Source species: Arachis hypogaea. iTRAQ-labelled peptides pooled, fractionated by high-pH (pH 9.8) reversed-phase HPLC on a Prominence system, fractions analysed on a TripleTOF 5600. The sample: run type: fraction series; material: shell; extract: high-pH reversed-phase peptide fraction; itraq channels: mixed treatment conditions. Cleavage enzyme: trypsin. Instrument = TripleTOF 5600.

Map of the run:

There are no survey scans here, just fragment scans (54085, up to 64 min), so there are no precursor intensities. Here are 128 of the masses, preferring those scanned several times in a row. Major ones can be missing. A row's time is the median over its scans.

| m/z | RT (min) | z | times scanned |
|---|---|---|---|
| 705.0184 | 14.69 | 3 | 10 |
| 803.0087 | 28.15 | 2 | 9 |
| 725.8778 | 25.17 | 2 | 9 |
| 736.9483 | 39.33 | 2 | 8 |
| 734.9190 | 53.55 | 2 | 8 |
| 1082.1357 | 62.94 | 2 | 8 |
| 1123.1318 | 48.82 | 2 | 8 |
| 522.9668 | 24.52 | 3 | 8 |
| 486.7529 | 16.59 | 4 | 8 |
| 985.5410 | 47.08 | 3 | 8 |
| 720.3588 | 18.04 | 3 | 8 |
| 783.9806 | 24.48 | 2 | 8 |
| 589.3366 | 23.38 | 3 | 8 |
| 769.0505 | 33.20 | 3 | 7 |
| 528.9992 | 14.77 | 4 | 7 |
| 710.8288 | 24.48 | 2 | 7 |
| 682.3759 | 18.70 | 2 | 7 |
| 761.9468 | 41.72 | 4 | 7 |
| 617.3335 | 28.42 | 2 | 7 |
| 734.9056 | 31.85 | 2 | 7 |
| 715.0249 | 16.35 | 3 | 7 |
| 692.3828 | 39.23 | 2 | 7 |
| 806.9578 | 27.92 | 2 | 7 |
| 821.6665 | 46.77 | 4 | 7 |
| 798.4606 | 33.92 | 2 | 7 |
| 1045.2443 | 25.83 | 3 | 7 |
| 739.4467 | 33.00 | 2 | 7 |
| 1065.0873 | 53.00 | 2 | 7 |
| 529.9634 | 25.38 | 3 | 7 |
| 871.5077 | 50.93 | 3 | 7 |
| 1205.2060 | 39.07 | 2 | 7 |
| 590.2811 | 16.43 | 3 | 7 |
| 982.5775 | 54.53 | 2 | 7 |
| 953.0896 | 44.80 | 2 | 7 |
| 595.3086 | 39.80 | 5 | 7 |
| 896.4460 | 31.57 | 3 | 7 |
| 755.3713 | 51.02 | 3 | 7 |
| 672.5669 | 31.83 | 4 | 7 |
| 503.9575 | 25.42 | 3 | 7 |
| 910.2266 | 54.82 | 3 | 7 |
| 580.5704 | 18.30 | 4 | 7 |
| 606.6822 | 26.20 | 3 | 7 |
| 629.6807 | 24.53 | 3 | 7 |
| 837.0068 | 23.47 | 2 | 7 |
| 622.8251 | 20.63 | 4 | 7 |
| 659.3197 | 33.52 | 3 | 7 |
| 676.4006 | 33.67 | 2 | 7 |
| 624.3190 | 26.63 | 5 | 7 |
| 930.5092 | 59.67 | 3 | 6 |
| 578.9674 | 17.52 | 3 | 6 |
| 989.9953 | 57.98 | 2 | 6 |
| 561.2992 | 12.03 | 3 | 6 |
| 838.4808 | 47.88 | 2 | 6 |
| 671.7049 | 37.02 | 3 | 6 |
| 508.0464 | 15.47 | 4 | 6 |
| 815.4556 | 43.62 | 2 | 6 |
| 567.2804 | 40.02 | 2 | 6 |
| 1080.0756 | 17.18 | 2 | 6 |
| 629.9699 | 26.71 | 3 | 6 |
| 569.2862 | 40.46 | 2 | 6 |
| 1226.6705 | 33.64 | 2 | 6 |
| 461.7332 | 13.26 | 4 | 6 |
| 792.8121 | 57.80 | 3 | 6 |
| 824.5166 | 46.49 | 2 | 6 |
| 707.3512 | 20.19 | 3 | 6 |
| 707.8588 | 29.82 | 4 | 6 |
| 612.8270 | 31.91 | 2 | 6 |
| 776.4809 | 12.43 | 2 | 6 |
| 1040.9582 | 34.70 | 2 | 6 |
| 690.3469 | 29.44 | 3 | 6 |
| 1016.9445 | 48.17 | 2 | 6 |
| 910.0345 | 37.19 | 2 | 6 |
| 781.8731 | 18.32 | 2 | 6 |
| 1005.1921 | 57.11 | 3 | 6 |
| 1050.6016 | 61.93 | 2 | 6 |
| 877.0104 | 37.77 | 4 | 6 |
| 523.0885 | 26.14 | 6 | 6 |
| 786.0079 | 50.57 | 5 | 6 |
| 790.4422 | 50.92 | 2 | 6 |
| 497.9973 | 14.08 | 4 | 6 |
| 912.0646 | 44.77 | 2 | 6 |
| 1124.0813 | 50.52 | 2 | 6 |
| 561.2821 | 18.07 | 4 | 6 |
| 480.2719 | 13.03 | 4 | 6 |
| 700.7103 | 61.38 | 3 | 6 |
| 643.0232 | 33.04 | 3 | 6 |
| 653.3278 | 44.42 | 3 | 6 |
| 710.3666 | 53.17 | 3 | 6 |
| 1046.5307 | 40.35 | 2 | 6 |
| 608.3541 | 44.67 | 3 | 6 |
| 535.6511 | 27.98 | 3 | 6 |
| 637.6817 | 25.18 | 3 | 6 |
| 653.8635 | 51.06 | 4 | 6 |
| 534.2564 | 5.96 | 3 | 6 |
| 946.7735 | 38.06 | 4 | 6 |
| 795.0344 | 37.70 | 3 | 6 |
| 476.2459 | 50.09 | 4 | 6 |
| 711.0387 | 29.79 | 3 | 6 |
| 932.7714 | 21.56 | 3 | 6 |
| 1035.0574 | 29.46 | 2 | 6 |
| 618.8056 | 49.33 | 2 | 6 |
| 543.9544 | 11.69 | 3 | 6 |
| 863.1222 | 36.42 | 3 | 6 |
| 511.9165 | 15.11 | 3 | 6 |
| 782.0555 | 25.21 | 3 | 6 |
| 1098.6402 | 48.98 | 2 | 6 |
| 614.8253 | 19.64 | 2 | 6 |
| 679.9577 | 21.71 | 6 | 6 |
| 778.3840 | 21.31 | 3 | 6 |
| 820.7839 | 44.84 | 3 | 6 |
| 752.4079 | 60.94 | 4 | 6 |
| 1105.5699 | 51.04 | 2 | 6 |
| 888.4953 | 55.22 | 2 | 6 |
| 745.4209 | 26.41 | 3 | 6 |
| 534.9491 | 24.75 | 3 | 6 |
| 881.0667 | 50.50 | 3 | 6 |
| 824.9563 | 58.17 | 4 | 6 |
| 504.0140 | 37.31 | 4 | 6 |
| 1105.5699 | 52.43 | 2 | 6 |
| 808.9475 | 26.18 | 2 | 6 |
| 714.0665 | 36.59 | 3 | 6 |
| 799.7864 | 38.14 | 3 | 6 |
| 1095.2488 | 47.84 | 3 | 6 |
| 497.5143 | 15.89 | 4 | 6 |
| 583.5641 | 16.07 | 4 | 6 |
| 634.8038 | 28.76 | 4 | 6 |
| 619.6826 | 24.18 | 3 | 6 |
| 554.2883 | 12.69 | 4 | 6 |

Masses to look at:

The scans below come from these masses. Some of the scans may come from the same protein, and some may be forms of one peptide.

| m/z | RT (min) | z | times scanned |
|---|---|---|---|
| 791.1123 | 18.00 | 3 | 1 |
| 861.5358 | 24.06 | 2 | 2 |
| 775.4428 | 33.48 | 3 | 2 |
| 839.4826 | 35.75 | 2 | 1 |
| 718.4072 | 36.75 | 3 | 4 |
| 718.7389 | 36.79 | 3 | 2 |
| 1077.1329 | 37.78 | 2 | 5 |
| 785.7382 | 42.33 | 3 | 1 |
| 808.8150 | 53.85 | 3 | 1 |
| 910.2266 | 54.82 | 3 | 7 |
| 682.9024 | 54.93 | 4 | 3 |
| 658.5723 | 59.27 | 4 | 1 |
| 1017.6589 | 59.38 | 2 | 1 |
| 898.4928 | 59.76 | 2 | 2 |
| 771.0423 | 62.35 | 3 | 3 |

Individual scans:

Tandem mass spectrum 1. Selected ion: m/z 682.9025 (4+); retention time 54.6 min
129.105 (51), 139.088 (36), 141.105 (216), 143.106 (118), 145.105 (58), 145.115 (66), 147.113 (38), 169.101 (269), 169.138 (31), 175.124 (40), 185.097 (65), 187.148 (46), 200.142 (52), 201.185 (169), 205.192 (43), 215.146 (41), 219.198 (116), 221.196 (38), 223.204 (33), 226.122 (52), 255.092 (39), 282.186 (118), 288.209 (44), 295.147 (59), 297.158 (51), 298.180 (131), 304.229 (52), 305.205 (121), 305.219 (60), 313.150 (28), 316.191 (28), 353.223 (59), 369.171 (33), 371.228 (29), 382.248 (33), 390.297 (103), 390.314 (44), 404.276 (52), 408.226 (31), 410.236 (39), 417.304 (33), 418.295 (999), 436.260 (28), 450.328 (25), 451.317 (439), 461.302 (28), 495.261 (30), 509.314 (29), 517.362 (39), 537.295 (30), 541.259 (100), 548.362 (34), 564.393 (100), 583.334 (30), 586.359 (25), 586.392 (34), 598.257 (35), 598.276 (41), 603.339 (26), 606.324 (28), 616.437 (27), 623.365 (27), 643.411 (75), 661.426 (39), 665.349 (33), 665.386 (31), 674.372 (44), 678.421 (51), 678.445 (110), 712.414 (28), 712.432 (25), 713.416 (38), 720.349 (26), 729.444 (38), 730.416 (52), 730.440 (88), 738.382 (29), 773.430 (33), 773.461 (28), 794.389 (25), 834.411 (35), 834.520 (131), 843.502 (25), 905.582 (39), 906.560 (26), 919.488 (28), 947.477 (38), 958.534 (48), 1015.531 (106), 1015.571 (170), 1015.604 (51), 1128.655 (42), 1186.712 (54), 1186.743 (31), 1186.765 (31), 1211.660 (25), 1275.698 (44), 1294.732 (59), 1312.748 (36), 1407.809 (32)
Possible sequences:
  (itraq8)-IPAGSLDGLTTIVPALAGVNIK(itraq8): high, 99%
Matched peaks: 313.15 int(PAGS), 390.30 a1, 418.30 b1, 451.32 y1, 541.26 int(PAGSLD), 564.39 y2, 586.39 b3, 643.41 b4, 661.43 y3-NH3, 678.42 precursor-H2O++++, 678.45 y3, 712.43 b5-H2O, 730.44 b5, 905.58 y6, 1015.57 b8, 1128.66 b9, 1186.74 y9, 1312.75 b11-H2O

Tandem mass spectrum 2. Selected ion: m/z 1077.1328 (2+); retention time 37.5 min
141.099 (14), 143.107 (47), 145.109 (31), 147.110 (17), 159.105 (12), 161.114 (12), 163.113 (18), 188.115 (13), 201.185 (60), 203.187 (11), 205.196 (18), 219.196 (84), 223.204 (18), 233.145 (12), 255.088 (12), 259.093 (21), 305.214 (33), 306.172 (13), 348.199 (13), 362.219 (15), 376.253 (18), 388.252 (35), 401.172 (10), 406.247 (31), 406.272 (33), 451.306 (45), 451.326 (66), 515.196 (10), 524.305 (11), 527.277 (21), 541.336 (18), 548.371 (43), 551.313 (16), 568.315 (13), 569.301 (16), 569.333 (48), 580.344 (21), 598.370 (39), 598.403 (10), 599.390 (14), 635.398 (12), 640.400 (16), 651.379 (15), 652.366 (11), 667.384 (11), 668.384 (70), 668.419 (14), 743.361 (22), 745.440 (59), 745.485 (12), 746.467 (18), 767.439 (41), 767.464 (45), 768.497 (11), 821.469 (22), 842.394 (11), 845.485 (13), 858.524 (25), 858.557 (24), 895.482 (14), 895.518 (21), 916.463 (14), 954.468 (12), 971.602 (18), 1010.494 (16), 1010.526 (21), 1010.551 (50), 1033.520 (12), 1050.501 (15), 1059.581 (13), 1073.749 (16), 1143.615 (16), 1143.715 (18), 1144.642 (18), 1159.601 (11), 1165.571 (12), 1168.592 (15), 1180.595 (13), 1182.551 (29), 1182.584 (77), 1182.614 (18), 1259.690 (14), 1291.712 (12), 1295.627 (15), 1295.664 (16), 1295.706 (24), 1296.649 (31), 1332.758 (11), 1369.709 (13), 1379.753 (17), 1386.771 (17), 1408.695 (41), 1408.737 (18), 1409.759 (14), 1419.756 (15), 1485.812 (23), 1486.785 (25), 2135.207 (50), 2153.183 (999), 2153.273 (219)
Possible sequences:
  (itraq8)-AGFAGILLEDQVSPK(itraq8): fairly high, 90%
Matched peaks: 305.21 tag ion, 376.25 b1, 451.33 y1, 548.37 y2, 580.34 b3, 635.40 y3, 651.38 b4, 821.47 b6, 1291.71 b10, 1332.76 y9, 1419.76 b11

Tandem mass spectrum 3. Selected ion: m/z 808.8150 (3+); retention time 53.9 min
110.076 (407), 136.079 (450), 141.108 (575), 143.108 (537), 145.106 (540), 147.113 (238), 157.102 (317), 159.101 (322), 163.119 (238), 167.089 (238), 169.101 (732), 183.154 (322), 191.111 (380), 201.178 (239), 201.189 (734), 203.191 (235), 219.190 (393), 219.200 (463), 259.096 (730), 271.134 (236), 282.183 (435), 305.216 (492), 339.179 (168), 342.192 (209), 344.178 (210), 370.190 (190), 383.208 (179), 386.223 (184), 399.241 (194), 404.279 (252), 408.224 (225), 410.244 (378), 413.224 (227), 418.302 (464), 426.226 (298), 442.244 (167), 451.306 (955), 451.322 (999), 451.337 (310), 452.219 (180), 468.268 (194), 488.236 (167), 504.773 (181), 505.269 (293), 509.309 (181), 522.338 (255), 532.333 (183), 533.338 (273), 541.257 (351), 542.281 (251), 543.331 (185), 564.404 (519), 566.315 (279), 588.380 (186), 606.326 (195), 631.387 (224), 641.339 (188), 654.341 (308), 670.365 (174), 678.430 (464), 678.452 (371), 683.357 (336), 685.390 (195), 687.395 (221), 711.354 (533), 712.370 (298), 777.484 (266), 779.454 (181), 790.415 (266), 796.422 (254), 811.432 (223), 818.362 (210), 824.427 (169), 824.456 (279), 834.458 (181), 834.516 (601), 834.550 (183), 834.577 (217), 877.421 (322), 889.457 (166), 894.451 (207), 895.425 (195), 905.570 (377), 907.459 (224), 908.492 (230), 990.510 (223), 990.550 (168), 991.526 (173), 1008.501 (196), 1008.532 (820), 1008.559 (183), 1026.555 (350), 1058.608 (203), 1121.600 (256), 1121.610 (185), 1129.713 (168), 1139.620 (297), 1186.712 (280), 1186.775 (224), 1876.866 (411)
Relative to scan 1, this peptide measures about 304.16 Da lighter. The peaks in common include that scan's y1, y2, y3 and y6.
Possible sequences:
  IPAGSLDGLTTIVPALAGVNIK(itraq8): high, 99%
Matched peaks: 183.15 a2, 282.18 b3, 305.22 tag ion, 408.22 b5-H2O, 451.32 y1, 564.40 y2, 654.34 b7, 678.45 y3, 711.35 b8, 824.46 b9, 834.55 y5, 905.57 y6, 1008.53 b11-H2O, 1026.56 b11, 1121.61 b12-H2O, 1139.62 b12, 1186.78 y9

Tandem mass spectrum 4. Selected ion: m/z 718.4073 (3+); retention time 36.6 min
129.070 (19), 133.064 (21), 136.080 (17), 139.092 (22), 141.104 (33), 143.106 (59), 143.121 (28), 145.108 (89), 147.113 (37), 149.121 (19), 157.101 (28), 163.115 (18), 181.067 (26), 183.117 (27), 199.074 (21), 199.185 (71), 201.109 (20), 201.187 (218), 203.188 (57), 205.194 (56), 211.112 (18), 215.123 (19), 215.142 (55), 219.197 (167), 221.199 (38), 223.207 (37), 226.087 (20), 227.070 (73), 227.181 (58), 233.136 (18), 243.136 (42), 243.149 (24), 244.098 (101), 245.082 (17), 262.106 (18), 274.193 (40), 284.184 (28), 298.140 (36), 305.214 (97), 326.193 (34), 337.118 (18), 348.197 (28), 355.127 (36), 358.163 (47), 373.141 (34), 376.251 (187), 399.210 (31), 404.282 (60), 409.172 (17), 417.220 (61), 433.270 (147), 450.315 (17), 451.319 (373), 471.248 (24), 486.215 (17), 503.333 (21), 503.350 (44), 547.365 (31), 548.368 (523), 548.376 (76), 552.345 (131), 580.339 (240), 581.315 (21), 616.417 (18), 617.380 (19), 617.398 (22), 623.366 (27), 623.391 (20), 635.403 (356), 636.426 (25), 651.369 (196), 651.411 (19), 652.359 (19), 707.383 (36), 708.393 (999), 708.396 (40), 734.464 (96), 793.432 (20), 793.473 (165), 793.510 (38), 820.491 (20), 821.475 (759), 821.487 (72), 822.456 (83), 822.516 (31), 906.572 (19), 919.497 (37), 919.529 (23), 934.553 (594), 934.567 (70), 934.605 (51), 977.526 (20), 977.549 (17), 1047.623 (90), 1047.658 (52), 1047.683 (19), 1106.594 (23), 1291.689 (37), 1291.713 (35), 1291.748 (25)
The same neutral mass as scan 2, in a different charge state. Shared peaks include that scan's b1, b3, b4, b6, b10, y1, y2 and y3.
Possible sequences:
  (itraq8)-AGFAGILLEDQVSPK(itraq8): high, 99%
Matched peaks: 305.21 tag ion, 358.16 int(LED), 376.25 b1, 433.27 b2, 451.32 y1, 548.37 y2, 552.35 a3, 580.34 b3, 617.40 y3-H2O, 635.40 y3, 651.37 b4, 708.40 b5, 734.46 y4, 821.49 b6, 906.57 a7, 934.57 b7, 977.55 y6, 1047.66 b8, 1106.59 y7, 1291.71 b10

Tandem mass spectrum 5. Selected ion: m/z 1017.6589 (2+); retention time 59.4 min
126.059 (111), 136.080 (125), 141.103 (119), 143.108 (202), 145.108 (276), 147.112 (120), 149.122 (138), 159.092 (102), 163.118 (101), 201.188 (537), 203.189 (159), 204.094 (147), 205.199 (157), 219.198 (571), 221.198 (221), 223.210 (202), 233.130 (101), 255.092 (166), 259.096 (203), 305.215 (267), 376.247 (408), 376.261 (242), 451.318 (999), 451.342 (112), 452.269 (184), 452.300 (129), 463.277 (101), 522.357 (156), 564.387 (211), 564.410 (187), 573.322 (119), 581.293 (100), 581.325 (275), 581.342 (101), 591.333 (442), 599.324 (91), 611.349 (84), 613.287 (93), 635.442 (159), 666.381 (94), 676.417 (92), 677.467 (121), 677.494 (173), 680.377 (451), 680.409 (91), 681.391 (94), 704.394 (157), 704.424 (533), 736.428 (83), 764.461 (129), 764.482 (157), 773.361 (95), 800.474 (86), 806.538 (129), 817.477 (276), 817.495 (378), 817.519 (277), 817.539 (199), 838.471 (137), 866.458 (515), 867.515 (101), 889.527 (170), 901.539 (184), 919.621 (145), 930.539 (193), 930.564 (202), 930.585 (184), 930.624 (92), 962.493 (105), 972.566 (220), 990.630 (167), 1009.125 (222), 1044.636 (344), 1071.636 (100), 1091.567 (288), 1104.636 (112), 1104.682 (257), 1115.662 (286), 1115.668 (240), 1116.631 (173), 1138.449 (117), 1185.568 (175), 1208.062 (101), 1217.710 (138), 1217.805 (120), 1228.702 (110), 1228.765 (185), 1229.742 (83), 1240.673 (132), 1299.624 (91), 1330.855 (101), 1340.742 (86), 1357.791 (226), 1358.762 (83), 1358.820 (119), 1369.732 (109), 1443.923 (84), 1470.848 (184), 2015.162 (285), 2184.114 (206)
Possible sequences:
  (itraq8)-ASQLLLNAIEILK(itraq8): high, 99%
Matched peaks: 376.25 b1, 451.32 y1, 463.28 b2, 564.41 y2, 573.32 b3-H2O, 591.33 b3, 677.49 y3, 704.42 b4, 800.47 b5-NH3, 806.54 y4, 817.52 b5, 919.62 y5, 930.59 b6, 1009.13 precursor-NH3++, 1044.64 b7, 1104.68 y7, 1115.67 b8, 1228.77 b9, 1330.86 y9, 1357.79 b10, 1443.92 y10
Probably co-isolated: (itraq8)-FEVWPYLETYTEDVAHELAK(itraq8) [z=3] - 522.36 y2, 581.33 b2, 635.44 y3, 764.48 y4, 901.54 y5, 1071.64 y7

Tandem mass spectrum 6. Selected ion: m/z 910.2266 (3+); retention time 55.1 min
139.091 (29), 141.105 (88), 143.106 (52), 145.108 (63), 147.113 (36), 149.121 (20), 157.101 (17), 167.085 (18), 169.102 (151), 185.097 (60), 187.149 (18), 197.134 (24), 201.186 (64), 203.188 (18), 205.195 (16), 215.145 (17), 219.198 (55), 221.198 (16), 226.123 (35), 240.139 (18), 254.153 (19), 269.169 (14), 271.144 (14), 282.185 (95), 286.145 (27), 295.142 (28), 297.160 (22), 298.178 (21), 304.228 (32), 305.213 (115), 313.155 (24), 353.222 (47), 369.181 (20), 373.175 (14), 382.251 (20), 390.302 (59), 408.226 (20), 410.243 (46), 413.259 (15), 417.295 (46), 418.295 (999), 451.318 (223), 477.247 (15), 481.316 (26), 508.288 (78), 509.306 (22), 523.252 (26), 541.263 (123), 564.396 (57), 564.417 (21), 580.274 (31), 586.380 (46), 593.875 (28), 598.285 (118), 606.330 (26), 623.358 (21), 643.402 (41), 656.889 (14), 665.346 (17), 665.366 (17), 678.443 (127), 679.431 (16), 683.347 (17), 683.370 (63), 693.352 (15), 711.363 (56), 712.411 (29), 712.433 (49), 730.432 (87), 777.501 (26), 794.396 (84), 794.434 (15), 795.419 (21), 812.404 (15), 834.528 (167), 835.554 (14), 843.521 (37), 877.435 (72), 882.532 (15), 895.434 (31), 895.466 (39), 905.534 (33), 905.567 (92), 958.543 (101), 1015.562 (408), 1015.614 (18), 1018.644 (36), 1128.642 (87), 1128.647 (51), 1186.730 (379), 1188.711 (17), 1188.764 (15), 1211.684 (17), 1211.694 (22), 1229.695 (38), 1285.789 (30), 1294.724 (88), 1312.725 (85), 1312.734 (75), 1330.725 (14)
Same neutral mass as scan 1, at another charge and at about the same time. Recurring here: that scan's b5, b8, b9, y1, y2, y3, y6 and y9.
Possible sequences:
  (itraq8)-IPAGSLDGLTTIVPALAGVNIK(itraq8): high, 99%
Matched peaks: 390.30 a1, 418.30 b1, 451.32 y1, 509.31 int(PALAGV), 564.40 y2, 586.38 b3, 593.88 y9++, 643.40 b4, 678.44 y3, 712.43 b5-H2O, 730.43 b5, 777.50 y4, 834.53 y5, 843.52 b6, 905.57 y6, 958.54 b7, 1015.56 b8, 1018.64 y7, 1128.65 b9, 1186.73 y9, 1211.69 b10-H2O, 1229.70 b10, 1285.79 y10, 1312.73 b11-H2O, 1330.73 b11

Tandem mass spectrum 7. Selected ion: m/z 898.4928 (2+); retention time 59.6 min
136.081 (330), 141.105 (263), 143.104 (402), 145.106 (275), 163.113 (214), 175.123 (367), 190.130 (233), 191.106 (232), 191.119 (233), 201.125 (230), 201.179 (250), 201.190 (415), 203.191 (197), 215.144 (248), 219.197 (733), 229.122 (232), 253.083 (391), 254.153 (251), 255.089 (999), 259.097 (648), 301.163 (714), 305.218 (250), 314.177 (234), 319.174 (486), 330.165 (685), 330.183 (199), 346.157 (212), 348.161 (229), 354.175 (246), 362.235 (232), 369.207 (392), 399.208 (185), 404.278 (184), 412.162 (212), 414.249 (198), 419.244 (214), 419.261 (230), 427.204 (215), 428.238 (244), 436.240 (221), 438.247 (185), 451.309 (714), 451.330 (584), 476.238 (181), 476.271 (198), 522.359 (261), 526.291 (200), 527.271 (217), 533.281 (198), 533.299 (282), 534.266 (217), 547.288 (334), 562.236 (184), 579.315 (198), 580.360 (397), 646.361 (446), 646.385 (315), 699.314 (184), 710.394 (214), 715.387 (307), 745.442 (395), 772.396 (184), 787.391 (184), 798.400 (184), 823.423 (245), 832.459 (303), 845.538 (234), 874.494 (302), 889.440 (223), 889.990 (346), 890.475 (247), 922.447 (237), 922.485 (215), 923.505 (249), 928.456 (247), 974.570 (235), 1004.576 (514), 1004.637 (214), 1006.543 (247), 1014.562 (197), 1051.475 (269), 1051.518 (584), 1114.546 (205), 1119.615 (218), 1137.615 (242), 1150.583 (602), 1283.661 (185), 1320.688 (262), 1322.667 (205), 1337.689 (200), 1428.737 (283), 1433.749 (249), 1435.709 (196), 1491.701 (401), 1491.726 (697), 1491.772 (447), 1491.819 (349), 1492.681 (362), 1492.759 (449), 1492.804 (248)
Possible sequences:
  (itraq8)-GGNLVEVFAELMGR: fairly high, 90%
Matched peaks: 346.16 y3-NH3, 362.24 b1, 419.26 b2, 476.27 y4, 533.30 b3, 646.39 b4, 745.44 b5, 823.42 y7, 874.49 b6, 889.99 precursor-NH3++, 922.49 y8, 1051.52 y9, 1150.58 y10, 1320.69 b10

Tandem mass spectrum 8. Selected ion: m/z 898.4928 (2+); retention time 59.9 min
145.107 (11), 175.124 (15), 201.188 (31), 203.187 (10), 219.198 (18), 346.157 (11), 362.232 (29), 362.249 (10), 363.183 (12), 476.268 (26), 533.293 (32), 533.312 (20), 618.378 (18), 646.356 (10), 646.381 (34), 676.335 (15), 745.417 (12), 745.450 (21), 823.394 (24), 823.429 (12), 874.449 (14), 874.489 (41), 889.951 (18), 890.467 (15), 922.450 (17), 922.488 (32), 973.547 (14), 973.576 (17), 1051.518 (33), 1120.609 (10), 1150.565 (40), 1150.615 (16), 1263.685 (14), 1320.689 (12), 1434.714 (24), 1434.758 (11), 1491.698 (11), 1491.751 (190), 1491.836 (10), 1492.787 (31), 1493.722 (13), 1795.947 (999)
Same precursor as scan 7 and at about the same time. The peaks in common include scan 7's b4, b5, b6, b10, y4, y7, y8 and y9.
Possible sequences:
  (itraq8)-GGNLVEVFAELMGR: high, 99%
Matched peaks: 346.16 y3-NH3, 362.23 b1, 363.18 y3, 476.27 y4, 533.29 b3, 646.38 b4, 676.34 y6, 745.45 b5, 823.43 y7, 874.49 b6, 922.49 y8, 973.58 b7, 1051.52 y9, 1120.61 b8, 1150.62 y10, 1263.69 y11, 1320.69 b10, 1434.76 y13

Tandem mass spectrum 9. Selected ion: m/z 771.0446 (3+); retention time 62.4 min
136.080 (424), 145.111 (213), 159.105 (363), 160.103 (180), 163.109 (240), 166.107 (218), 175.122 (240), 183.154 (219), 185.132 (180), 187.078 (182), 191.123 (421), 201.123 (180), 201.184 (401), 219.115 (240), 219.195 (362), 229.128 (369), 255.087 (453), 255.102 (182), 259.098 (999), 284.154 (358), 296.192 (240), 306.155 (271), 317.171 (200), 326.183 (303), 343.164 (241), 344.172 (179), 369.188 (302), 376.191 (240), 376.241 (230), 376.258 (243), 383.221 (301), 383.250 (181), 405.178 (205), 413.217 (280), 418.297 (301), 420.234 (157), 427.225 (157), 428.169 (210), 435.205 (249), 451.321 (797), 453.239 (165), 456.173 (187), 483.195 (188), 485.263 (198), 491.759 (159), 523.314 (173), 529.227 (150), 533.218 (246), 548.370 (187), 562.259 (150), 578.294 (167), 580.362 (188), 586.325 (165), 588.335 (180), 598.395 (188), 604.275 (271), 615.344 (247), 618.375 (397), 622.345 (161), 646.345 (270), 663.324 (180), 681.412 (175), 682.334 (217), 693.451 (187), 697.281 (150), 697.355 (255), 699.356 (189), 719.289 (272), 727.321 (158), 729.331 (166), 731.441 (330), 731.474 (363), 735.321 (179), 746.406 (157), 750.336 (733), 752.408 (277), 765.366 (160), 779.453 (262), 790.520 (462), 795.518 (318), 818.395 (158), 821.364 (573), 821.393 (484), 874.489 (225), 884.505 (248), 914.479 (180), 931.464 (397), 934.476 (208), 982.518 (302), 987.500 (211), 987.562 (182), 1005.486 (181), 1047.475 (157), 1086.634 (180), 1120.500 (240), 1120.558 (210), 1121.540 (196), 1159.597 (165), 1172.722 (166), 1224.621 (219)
Possible sequences:
  AFADAGADVLFIDALASVEEMR: high, 99%
Matched peaks: 175.12 y1, 191.12 a2, 219.12 b2, 306.16 y2, 405.18 b4, 435.21 y3, 604.28 b7, 663.32 y5, 682.33 y12-NH3++, 719.29 b8, 750.34 y6, 765.37 precursor-NH3+++, 821.39 y7, 931.46 b10, 934.48 y8, 987.50 y9-H2O, 1005.49 y9, 1120.56 y21++

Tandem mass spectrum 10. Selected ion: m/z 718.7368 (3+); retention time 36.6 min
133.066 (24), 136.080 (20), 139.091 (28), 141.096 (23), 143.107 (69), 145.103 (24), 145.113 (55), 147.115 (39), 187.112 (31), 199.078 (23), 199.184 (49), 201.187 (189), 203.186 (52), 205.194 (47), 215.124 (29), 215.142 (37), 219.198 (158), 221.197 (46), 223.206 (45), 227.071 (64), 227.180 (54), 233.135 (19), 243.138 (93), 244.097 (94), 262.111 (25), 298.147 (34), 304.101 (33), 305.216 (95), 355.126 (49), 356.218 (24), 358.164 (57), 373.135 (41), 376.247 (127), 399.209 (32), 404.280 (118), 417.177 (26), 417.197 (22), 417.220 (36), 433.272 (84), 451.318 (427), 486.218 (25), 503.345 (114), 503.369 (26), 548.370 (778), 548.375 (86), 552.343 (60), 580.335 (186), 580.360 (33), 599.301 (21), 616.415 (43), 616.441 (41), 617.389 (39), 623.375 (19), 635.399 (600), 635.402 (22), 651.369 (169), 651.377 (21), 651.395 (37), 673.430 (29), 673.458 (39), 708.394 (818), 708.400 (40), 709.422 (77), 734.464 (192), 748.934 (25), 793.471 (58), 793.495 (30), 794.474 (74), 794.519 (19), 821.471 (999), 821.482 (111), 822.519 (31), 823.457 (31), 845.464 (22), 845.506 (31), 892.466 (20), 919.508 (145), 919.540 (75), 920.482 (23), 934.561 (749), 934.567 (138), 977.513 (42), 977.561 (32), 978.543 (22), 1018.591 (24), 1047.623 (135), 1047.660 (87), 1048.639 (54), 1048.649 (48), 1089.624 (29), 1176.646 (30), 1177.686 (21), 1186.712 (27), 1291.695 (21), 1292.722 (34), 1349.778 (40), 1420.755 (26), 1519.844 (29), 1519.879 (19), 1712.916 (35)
Against scan 2, this peptide measures about 0.94 Da heavier. Shared peaks include that scan's b1, b3, b4, b6, y1, y2 and y3.
Possible sequences:
  (itraq8)-AGFAGILLEDQ(deam)VSPK(itraq8): low, 55%
  (itraq8)-AGFAGILLEDQVSPK(itraq8) as its M+1 isotope: very low, 25%
The extra dalton could be deamidation or an isotope peak.
Matched peaks for the first candidate: 356.22 int(LLE), 358.16 int(LED), 376.25 b1, 433.27 b2, 451.32 y1, 548.37 y2, 552.34 a3, 580.34 b3, 617.39 y3-H2O, 635.40 y3, 651.38 b4, 708.40 b5, 734.46 y4, 821.48 b6, 845.51 y5-H2O, 934.57 b7, 978.54 y6, 1047.66 b8, 1420.76 b11, 1519.84 b12

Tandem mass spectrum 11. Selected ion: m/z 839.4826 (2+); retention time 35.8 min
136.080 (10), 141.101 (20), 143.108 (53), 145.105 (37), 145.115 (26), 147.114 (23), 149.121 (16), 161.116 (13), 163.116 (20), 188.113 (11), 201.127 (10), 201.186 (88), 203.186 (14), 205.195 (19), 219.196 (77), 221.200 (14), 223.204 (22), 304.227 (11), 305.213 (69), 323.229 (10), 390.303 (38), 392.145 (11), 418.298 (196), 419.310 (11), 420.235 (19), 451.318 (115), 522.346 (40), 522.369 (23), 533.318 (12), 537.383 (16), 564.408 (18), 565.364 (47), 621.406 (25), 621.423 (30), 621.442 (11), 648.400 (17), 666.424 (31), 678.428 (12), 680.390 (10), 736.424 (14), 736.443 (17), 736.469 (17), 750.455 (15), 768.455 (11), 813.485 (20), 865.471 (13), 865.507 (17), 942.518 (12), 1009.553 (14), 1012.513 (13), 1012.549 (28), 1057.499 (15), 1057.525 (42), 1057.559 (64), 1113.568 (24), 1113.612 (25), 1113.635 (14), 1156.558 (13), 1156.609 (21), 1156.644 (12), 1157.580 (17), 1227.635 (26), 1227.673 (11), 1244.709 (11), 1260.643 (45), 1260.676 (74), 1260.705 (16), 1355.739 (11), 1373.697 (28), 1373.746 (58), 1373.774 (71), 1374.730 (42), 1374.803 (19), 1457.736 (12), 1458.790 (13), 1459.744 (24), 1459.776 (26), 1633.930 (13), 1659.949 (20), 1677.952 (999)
Possible sequences:
  (itraq8)-IFTFEDVAK(itraq8): high, 99%
Matched peaks: 305.21 tag ion, 390.30 a1, 392.15 int(FED), 418.30 b1, 451.32 y1, 522.35 y2, 565.36 b2, 621.42 y3, 648.40 b3-H2O, 666.42 b3, 736.44 y4, 813.49 b4, 865.51 y5, 942.52 b5, 1012.55 y6, 1057.56 b6, 1113.61 y7, 1156.61 b7, 1227.67 b8, 1260.68 y8

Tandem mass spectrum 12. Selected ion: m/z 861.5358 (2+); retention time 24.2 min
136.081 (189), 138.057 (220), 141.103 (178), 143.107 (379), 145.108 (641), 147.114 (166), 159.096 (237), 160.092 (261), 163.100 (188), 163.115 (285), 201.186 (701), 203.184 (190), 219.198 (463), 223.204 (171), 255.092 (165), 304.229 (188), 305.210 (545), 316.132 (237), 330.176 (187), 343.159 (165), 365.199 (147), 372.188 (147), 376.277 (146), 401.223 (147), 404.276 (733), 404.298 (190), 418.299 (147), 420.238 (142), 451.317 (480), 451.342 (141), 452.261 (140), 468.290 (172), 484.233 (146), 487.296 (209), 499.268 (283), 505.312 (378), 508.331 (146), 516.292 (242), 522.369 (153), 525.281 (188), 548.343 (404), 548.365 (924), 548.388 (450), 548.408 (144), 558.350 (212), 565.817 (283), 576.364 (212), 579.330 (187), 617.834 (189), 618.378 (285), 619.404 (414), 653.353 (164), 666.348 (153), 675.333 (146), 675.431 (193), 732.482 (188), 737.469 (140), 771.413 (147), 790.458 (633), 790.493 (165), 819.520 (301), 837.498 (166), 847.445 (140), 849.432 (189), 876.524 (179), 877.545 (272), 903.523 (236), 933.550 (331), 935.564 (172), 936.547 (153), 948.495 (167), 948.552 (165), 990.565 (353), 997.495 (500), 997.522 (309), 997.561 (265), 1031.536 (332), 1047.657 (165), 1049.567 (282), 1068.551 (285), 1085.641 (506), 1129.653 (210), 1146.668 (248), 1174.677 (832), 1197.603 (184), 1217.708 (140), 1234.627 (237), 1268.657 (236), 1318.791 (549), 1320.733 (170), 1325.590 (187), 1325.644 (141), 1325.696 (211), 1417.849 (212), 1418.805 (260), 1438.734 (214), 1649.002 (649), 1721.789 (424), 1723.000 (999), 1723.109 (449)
Possible sequences:
  (itraq8)-VTAVDLSLAPK(itraq8): high, 99%
Matched peaks: 305.21 tag ion, 376.28 a1, 404.28 b1, 451.32 y1, 548.37 y2, 558.35 b3-H2O, 576.36 b3, 619.40 y3, 675.43 b4, 732.48 y4, 790.46 b5, 819.52 y5, 903.52 b6, 990.57 b7, 1085.64 b8-H2O, 1129.65 y8-NH3, 1174.68 b9, 1318.79 y10

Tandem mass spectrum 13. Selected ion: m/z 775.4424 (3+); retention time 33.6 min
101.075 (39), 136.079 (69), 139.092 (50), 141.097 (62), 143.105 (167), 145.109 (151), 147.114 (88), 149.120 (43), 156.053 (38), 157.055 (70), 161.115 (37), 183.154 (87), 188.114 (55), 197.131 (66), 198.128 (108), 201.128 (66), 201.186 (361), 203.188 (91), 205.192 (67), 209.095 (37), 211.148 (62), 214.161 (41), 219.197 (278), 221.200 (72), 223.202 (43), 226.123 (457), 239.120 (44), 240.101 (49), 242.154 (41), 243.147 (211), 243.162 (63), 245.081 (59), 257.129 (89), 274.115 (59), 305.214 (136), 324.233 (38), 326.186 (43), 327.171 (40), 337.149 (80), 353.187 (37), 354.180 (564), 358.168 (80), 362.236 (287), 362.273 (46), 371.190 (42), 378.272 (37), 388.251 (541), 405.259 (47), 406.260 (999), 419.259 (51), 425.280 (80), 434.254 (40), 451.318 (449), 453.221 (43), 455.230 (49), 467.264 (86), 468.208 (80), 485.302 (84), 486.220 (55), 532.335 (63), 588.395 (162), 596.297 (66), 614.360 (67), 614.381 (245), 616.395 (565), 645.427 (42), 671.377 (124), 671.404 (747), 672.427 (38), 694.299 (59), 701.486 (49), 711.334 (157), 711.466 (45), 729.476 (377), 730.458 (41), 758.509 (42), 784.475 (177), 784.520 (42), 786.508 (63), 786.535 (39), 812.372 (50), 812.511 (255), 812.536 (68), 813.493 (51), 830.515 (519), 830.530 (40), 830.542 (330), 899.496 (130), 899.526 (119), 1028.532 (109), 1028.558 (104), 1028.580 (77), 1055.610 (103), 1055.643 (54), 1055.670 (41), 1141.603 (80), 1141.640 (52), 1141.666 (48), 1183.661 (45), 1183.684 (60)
Possible sequences:
  (itraq8)-TPILTPQQLEDIGYK(itraq8): high, 99%
Matched peaks: 305.21 tag ion, 354.18 int(PQQ), 371.19 int(QLE), 406.26 b1, 451.32 y1, 467.26 int(PQQL), 485.30 b2-H2O, 486.22 int(QLED), 614.38 y2, 616.40 b3, 671.40 y3, 701.49 a4, 711.33 int(PQQLED), 711.47 b4-H2O, 729.48 b4, 812.51 b5-H2O, 830.53 b5, 1028.56 y6, 1055.64 b7, 1141.64 y7

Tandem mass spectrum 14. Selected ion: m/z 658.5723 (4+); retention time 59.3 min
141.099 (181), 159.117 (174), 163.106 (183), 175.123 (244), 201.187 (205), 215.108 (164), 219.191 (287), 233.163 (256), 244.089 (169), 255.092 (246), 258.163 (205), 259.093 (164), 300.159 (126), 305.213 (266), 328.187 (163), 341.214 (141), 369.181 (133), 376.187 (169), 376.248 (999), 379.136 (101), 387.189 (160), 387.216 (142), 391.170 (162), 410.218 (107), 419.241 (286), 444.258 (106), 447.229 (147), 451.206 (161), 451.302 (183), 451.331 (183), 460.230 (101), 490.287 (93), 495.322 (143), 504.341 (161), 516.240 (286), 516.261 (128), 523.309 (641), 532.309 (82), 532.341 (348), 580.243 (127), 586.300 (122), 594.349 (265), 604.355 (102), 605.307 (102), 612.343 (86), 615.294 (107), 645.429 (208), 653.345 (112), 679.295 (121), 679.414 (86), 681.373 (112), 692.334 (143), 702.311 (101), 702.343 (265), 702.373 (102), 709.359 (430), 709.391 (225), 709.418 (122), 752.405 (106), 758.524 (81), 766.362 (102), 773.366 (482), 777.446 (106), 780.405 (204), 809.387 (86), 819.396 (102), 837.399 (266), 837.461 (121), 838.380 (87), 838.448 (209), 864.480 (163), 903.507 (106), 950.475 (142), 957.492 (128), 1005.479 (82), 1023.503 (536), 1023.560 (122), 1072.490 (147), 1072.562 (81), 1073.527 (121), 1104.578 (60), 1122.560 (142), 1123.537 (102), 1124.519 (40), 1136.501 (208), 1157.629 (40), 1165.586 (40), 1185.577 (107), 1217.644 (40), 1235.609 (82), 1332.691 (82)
Possible sequences:
  (itraq8)-AFADAGADVLFIDALASVEEM(ox)R: high, 99%
Matched peaks: 305.21 tag ion, 328.19 int(DVL), 376.19 int(FID), 376.25 b1, 451.21 y3, 495.32 a2, 516.24 y4-CH4SO, 523.31 b2, 580.24 y4, 594.35 b3, 679.30 y5, 702.34 y6-CH4SO, 709.39 b4, 780.41 b5, 950.48 y8, 957.49 y9-CH4SO, 1005.48 b8-H2O, 1023.50 b8, 1104.58 b9-H2O, 1122.56 b9, 1136.50 y10, 1217.64 b10-H2O

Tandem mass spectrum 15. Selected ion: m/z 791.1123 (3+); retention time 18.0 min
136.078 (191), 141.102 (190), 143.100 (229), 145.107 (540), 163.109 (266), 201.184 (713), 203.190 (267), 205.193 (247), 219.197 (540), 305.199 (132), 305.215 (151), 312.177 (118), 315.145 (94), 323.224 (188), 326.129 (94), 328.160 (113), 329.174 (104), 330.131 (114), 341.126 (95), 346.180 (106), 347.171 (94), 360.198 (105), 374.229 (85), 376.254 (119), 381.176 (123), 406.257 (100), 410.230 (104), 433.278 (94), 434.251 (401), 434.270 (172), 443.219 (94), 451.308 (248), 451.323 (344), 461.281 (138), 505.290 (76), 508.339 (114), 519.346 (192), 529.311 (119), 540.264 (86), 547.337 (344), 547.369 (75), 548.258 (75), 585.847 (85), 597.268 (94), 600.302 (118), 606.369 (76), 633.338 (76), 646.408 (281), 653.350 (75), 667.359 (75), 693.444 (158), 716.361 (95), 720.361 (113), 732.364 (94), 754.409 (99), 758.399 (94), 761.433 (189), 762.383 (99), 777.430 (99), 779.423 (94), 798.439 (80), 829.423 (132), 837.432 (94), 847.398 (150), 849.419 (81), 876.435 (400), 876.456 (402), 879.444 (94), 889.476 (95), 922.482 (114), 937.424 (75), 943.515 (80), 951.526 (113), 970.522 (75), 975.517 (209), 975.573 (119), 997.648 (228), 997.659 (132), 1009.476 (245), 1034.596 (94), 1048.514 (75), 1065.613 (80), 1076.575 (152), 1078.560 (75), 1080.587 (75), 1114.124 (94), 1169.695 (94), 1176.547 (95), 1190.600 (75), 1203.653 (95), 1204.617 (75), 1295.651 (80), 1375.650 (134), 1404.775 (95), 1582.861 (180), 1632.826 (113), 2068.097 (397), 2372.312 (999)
Possible sequences:
  (itraq8)-ELVDDVVEGNGGK(itraq8)K(itraq8): high, 99%
Matched peaks: 406.26 a1, 434.25 b1, 451.32 y1, 519.35 a2, 547.34 b2, 646.41 b3, 761.43 b4, 876.46 b5, 975.52 b6, 997.66 y4, 1203.65 b8

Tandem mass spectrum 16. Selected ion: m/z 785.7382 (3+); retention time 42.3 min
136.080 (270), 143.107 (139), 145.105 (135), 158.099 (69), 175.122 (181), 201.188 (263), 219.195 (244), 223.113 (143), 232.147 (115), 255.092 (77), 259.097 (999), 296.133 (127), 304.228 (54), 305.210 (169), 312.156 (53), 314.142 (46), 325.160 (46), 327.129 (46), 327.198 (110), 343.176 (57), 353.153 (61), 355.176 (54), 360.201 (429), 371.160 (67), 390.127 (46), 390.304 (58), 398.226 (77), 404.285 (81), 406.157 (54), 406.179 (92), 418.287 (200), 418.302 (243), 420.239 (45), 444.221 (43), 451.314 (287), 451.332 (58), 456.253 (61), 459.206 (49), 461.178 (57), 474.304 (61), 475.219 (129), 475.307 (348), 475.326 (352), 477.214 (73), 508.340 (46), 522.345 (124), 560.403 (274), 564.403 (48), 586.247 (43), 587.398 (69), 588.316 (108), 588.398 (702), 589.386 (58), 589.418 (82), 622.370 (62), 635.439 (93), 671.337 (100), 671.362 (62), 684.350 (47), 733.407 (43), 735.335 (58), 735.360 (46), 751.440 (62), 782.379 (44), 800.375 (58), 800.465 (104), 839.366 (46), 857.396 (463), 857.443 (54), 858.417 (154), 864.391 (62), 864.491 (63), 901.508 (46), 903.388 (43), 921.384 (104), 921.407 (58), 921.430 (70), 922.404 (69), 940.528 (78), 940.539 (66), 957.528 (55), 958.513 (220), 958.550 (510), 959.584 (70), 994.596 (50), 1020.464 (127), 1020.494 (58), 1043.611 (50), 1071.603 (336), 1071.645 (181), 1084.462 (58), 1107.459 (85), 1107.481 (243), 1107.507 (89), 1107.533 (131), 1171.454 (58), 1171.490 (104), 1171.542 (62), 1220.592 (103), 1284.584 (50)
Possible sequences:
  (itraq8)-LGLPDTGLISYGEM(ox)LDQGR: high, 99%
Matched peaks: 175.12 y1, 305.21 tag ion, 343.18 y3-NH3, 360.20 y3, 390.30 a1, 418.30 b1, 475.22 y4, 475.33 b2, 560.40 a3, 586.25 y10++, 588.32 y5, 588.40 b3, 735.34 y6, 864.39 y7, 903.39 y8-H2O, 921.41 y8, 940.54 b7-H2O, 958.55 b7, 1071.65 b8, 1084.46 y9, 1107.51 y10-CH4SO, 1171.49 y10, 1220.59 y11-CH4SO, 1284.58 y11

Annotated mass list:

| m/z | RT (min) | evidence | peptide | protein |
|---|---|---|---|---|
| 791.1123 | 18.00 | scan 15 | (itraq8)-ELVDDVVEGNGGK(itraq8)K(itraq8) | Uncharacterized protein (A0A445D9V5) |
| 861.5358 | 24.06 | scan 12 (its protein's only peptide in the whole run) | (itraq8)-VTAVDLSLAPK(itraq8) | Glutathione S-transferase (A0A444XU46) (rests on one peptide) |
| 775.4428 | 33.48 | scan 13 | (itraq8)-TPILTPQQLEDIGYK(itraq8) | Uncharacterized protein (A0A445D9V5) |
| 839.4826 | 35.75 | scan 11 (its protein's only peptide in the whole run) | (itraq8)-IFTFEDVAK(itraq8) | Cytochrome b5 heme-binding domain-containing protein (A0A445EHT4) (rests on one peptide) |
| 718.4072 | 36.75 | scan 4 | (itraq8)-AGFAGILLEDQVSPK(itraq8) | Uncharacterized protein (A0A445D9V5) |
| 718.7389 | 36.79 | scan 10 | (itraq8)-AGFAGILLEDQ(deam)VSPK(itraq8) (uncertain) | Uncharacterized protein (A0A445D9V5), if the peptide is right |
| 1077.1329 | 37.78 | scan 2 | (itraq8)-AGFAGILLEDQVSPK(itraq8) | Uncharacterized protein (A0A445D9V5) |
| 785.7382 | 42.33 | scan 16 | (itraq8)-LGLPDTGLISYGEM(ox)LDQGR | Uncharacterized protein (A0A445D9V5) |
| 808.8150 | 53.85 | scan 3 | IPAGSLDGLTTIVPALAGVNIK(itraq8) | Uncharacterized protein (A0A445D9V5) |
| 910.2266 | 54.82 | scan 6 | (itraq8)-IPAGSLDGLTTIVPALAGVNIK(itraq8) | Uncharacterized protein (A0A445D9V5) |
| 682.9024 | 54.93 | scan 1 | (itraq8)-IPAGSLDGLTTIVPALAGVNIK(itraq8) | Uncharacterized protein (A0A445D9V5) |
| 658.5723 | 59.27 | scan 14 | (itraq8)-AFADAGADVLFIDALASVEEM(ox)R | Uncharacterized protein (A0A445D9V5) |
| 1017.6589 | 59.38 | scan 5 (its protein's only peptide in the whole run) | (itraq8)-ASQLLLNAIEILK(itraq8) | DNA-directed RNA polymerase RpoA/D/Rpb3-type domain-containing protein (A0A444ZJ00) (rests on one peptide) |
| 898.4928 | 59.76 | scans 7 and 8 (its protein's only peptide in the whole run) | (itraq8)-GGNLVEVFAELMGR | Pyruvate dehydrogenase E1 component subunit alpha (A0A444ZV61) (rests on one peptide) |
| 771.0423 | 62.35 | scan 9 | AFADAGADVLFIDALASVEEMR | Uncharacterized protein (A0A445D9V5) |

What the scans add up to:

- Scans 1, 2, 3, 4, 6, 9, 13, 14, 15 and 16: 6 peptides of Uncharacterized protein (Ahy_A04g017068, A0A445D9V5). These scans cover residues 135-153, 187-201, 258-279, 301-315 and 389-424 of its 446 residues. Scan 10 may belong here too.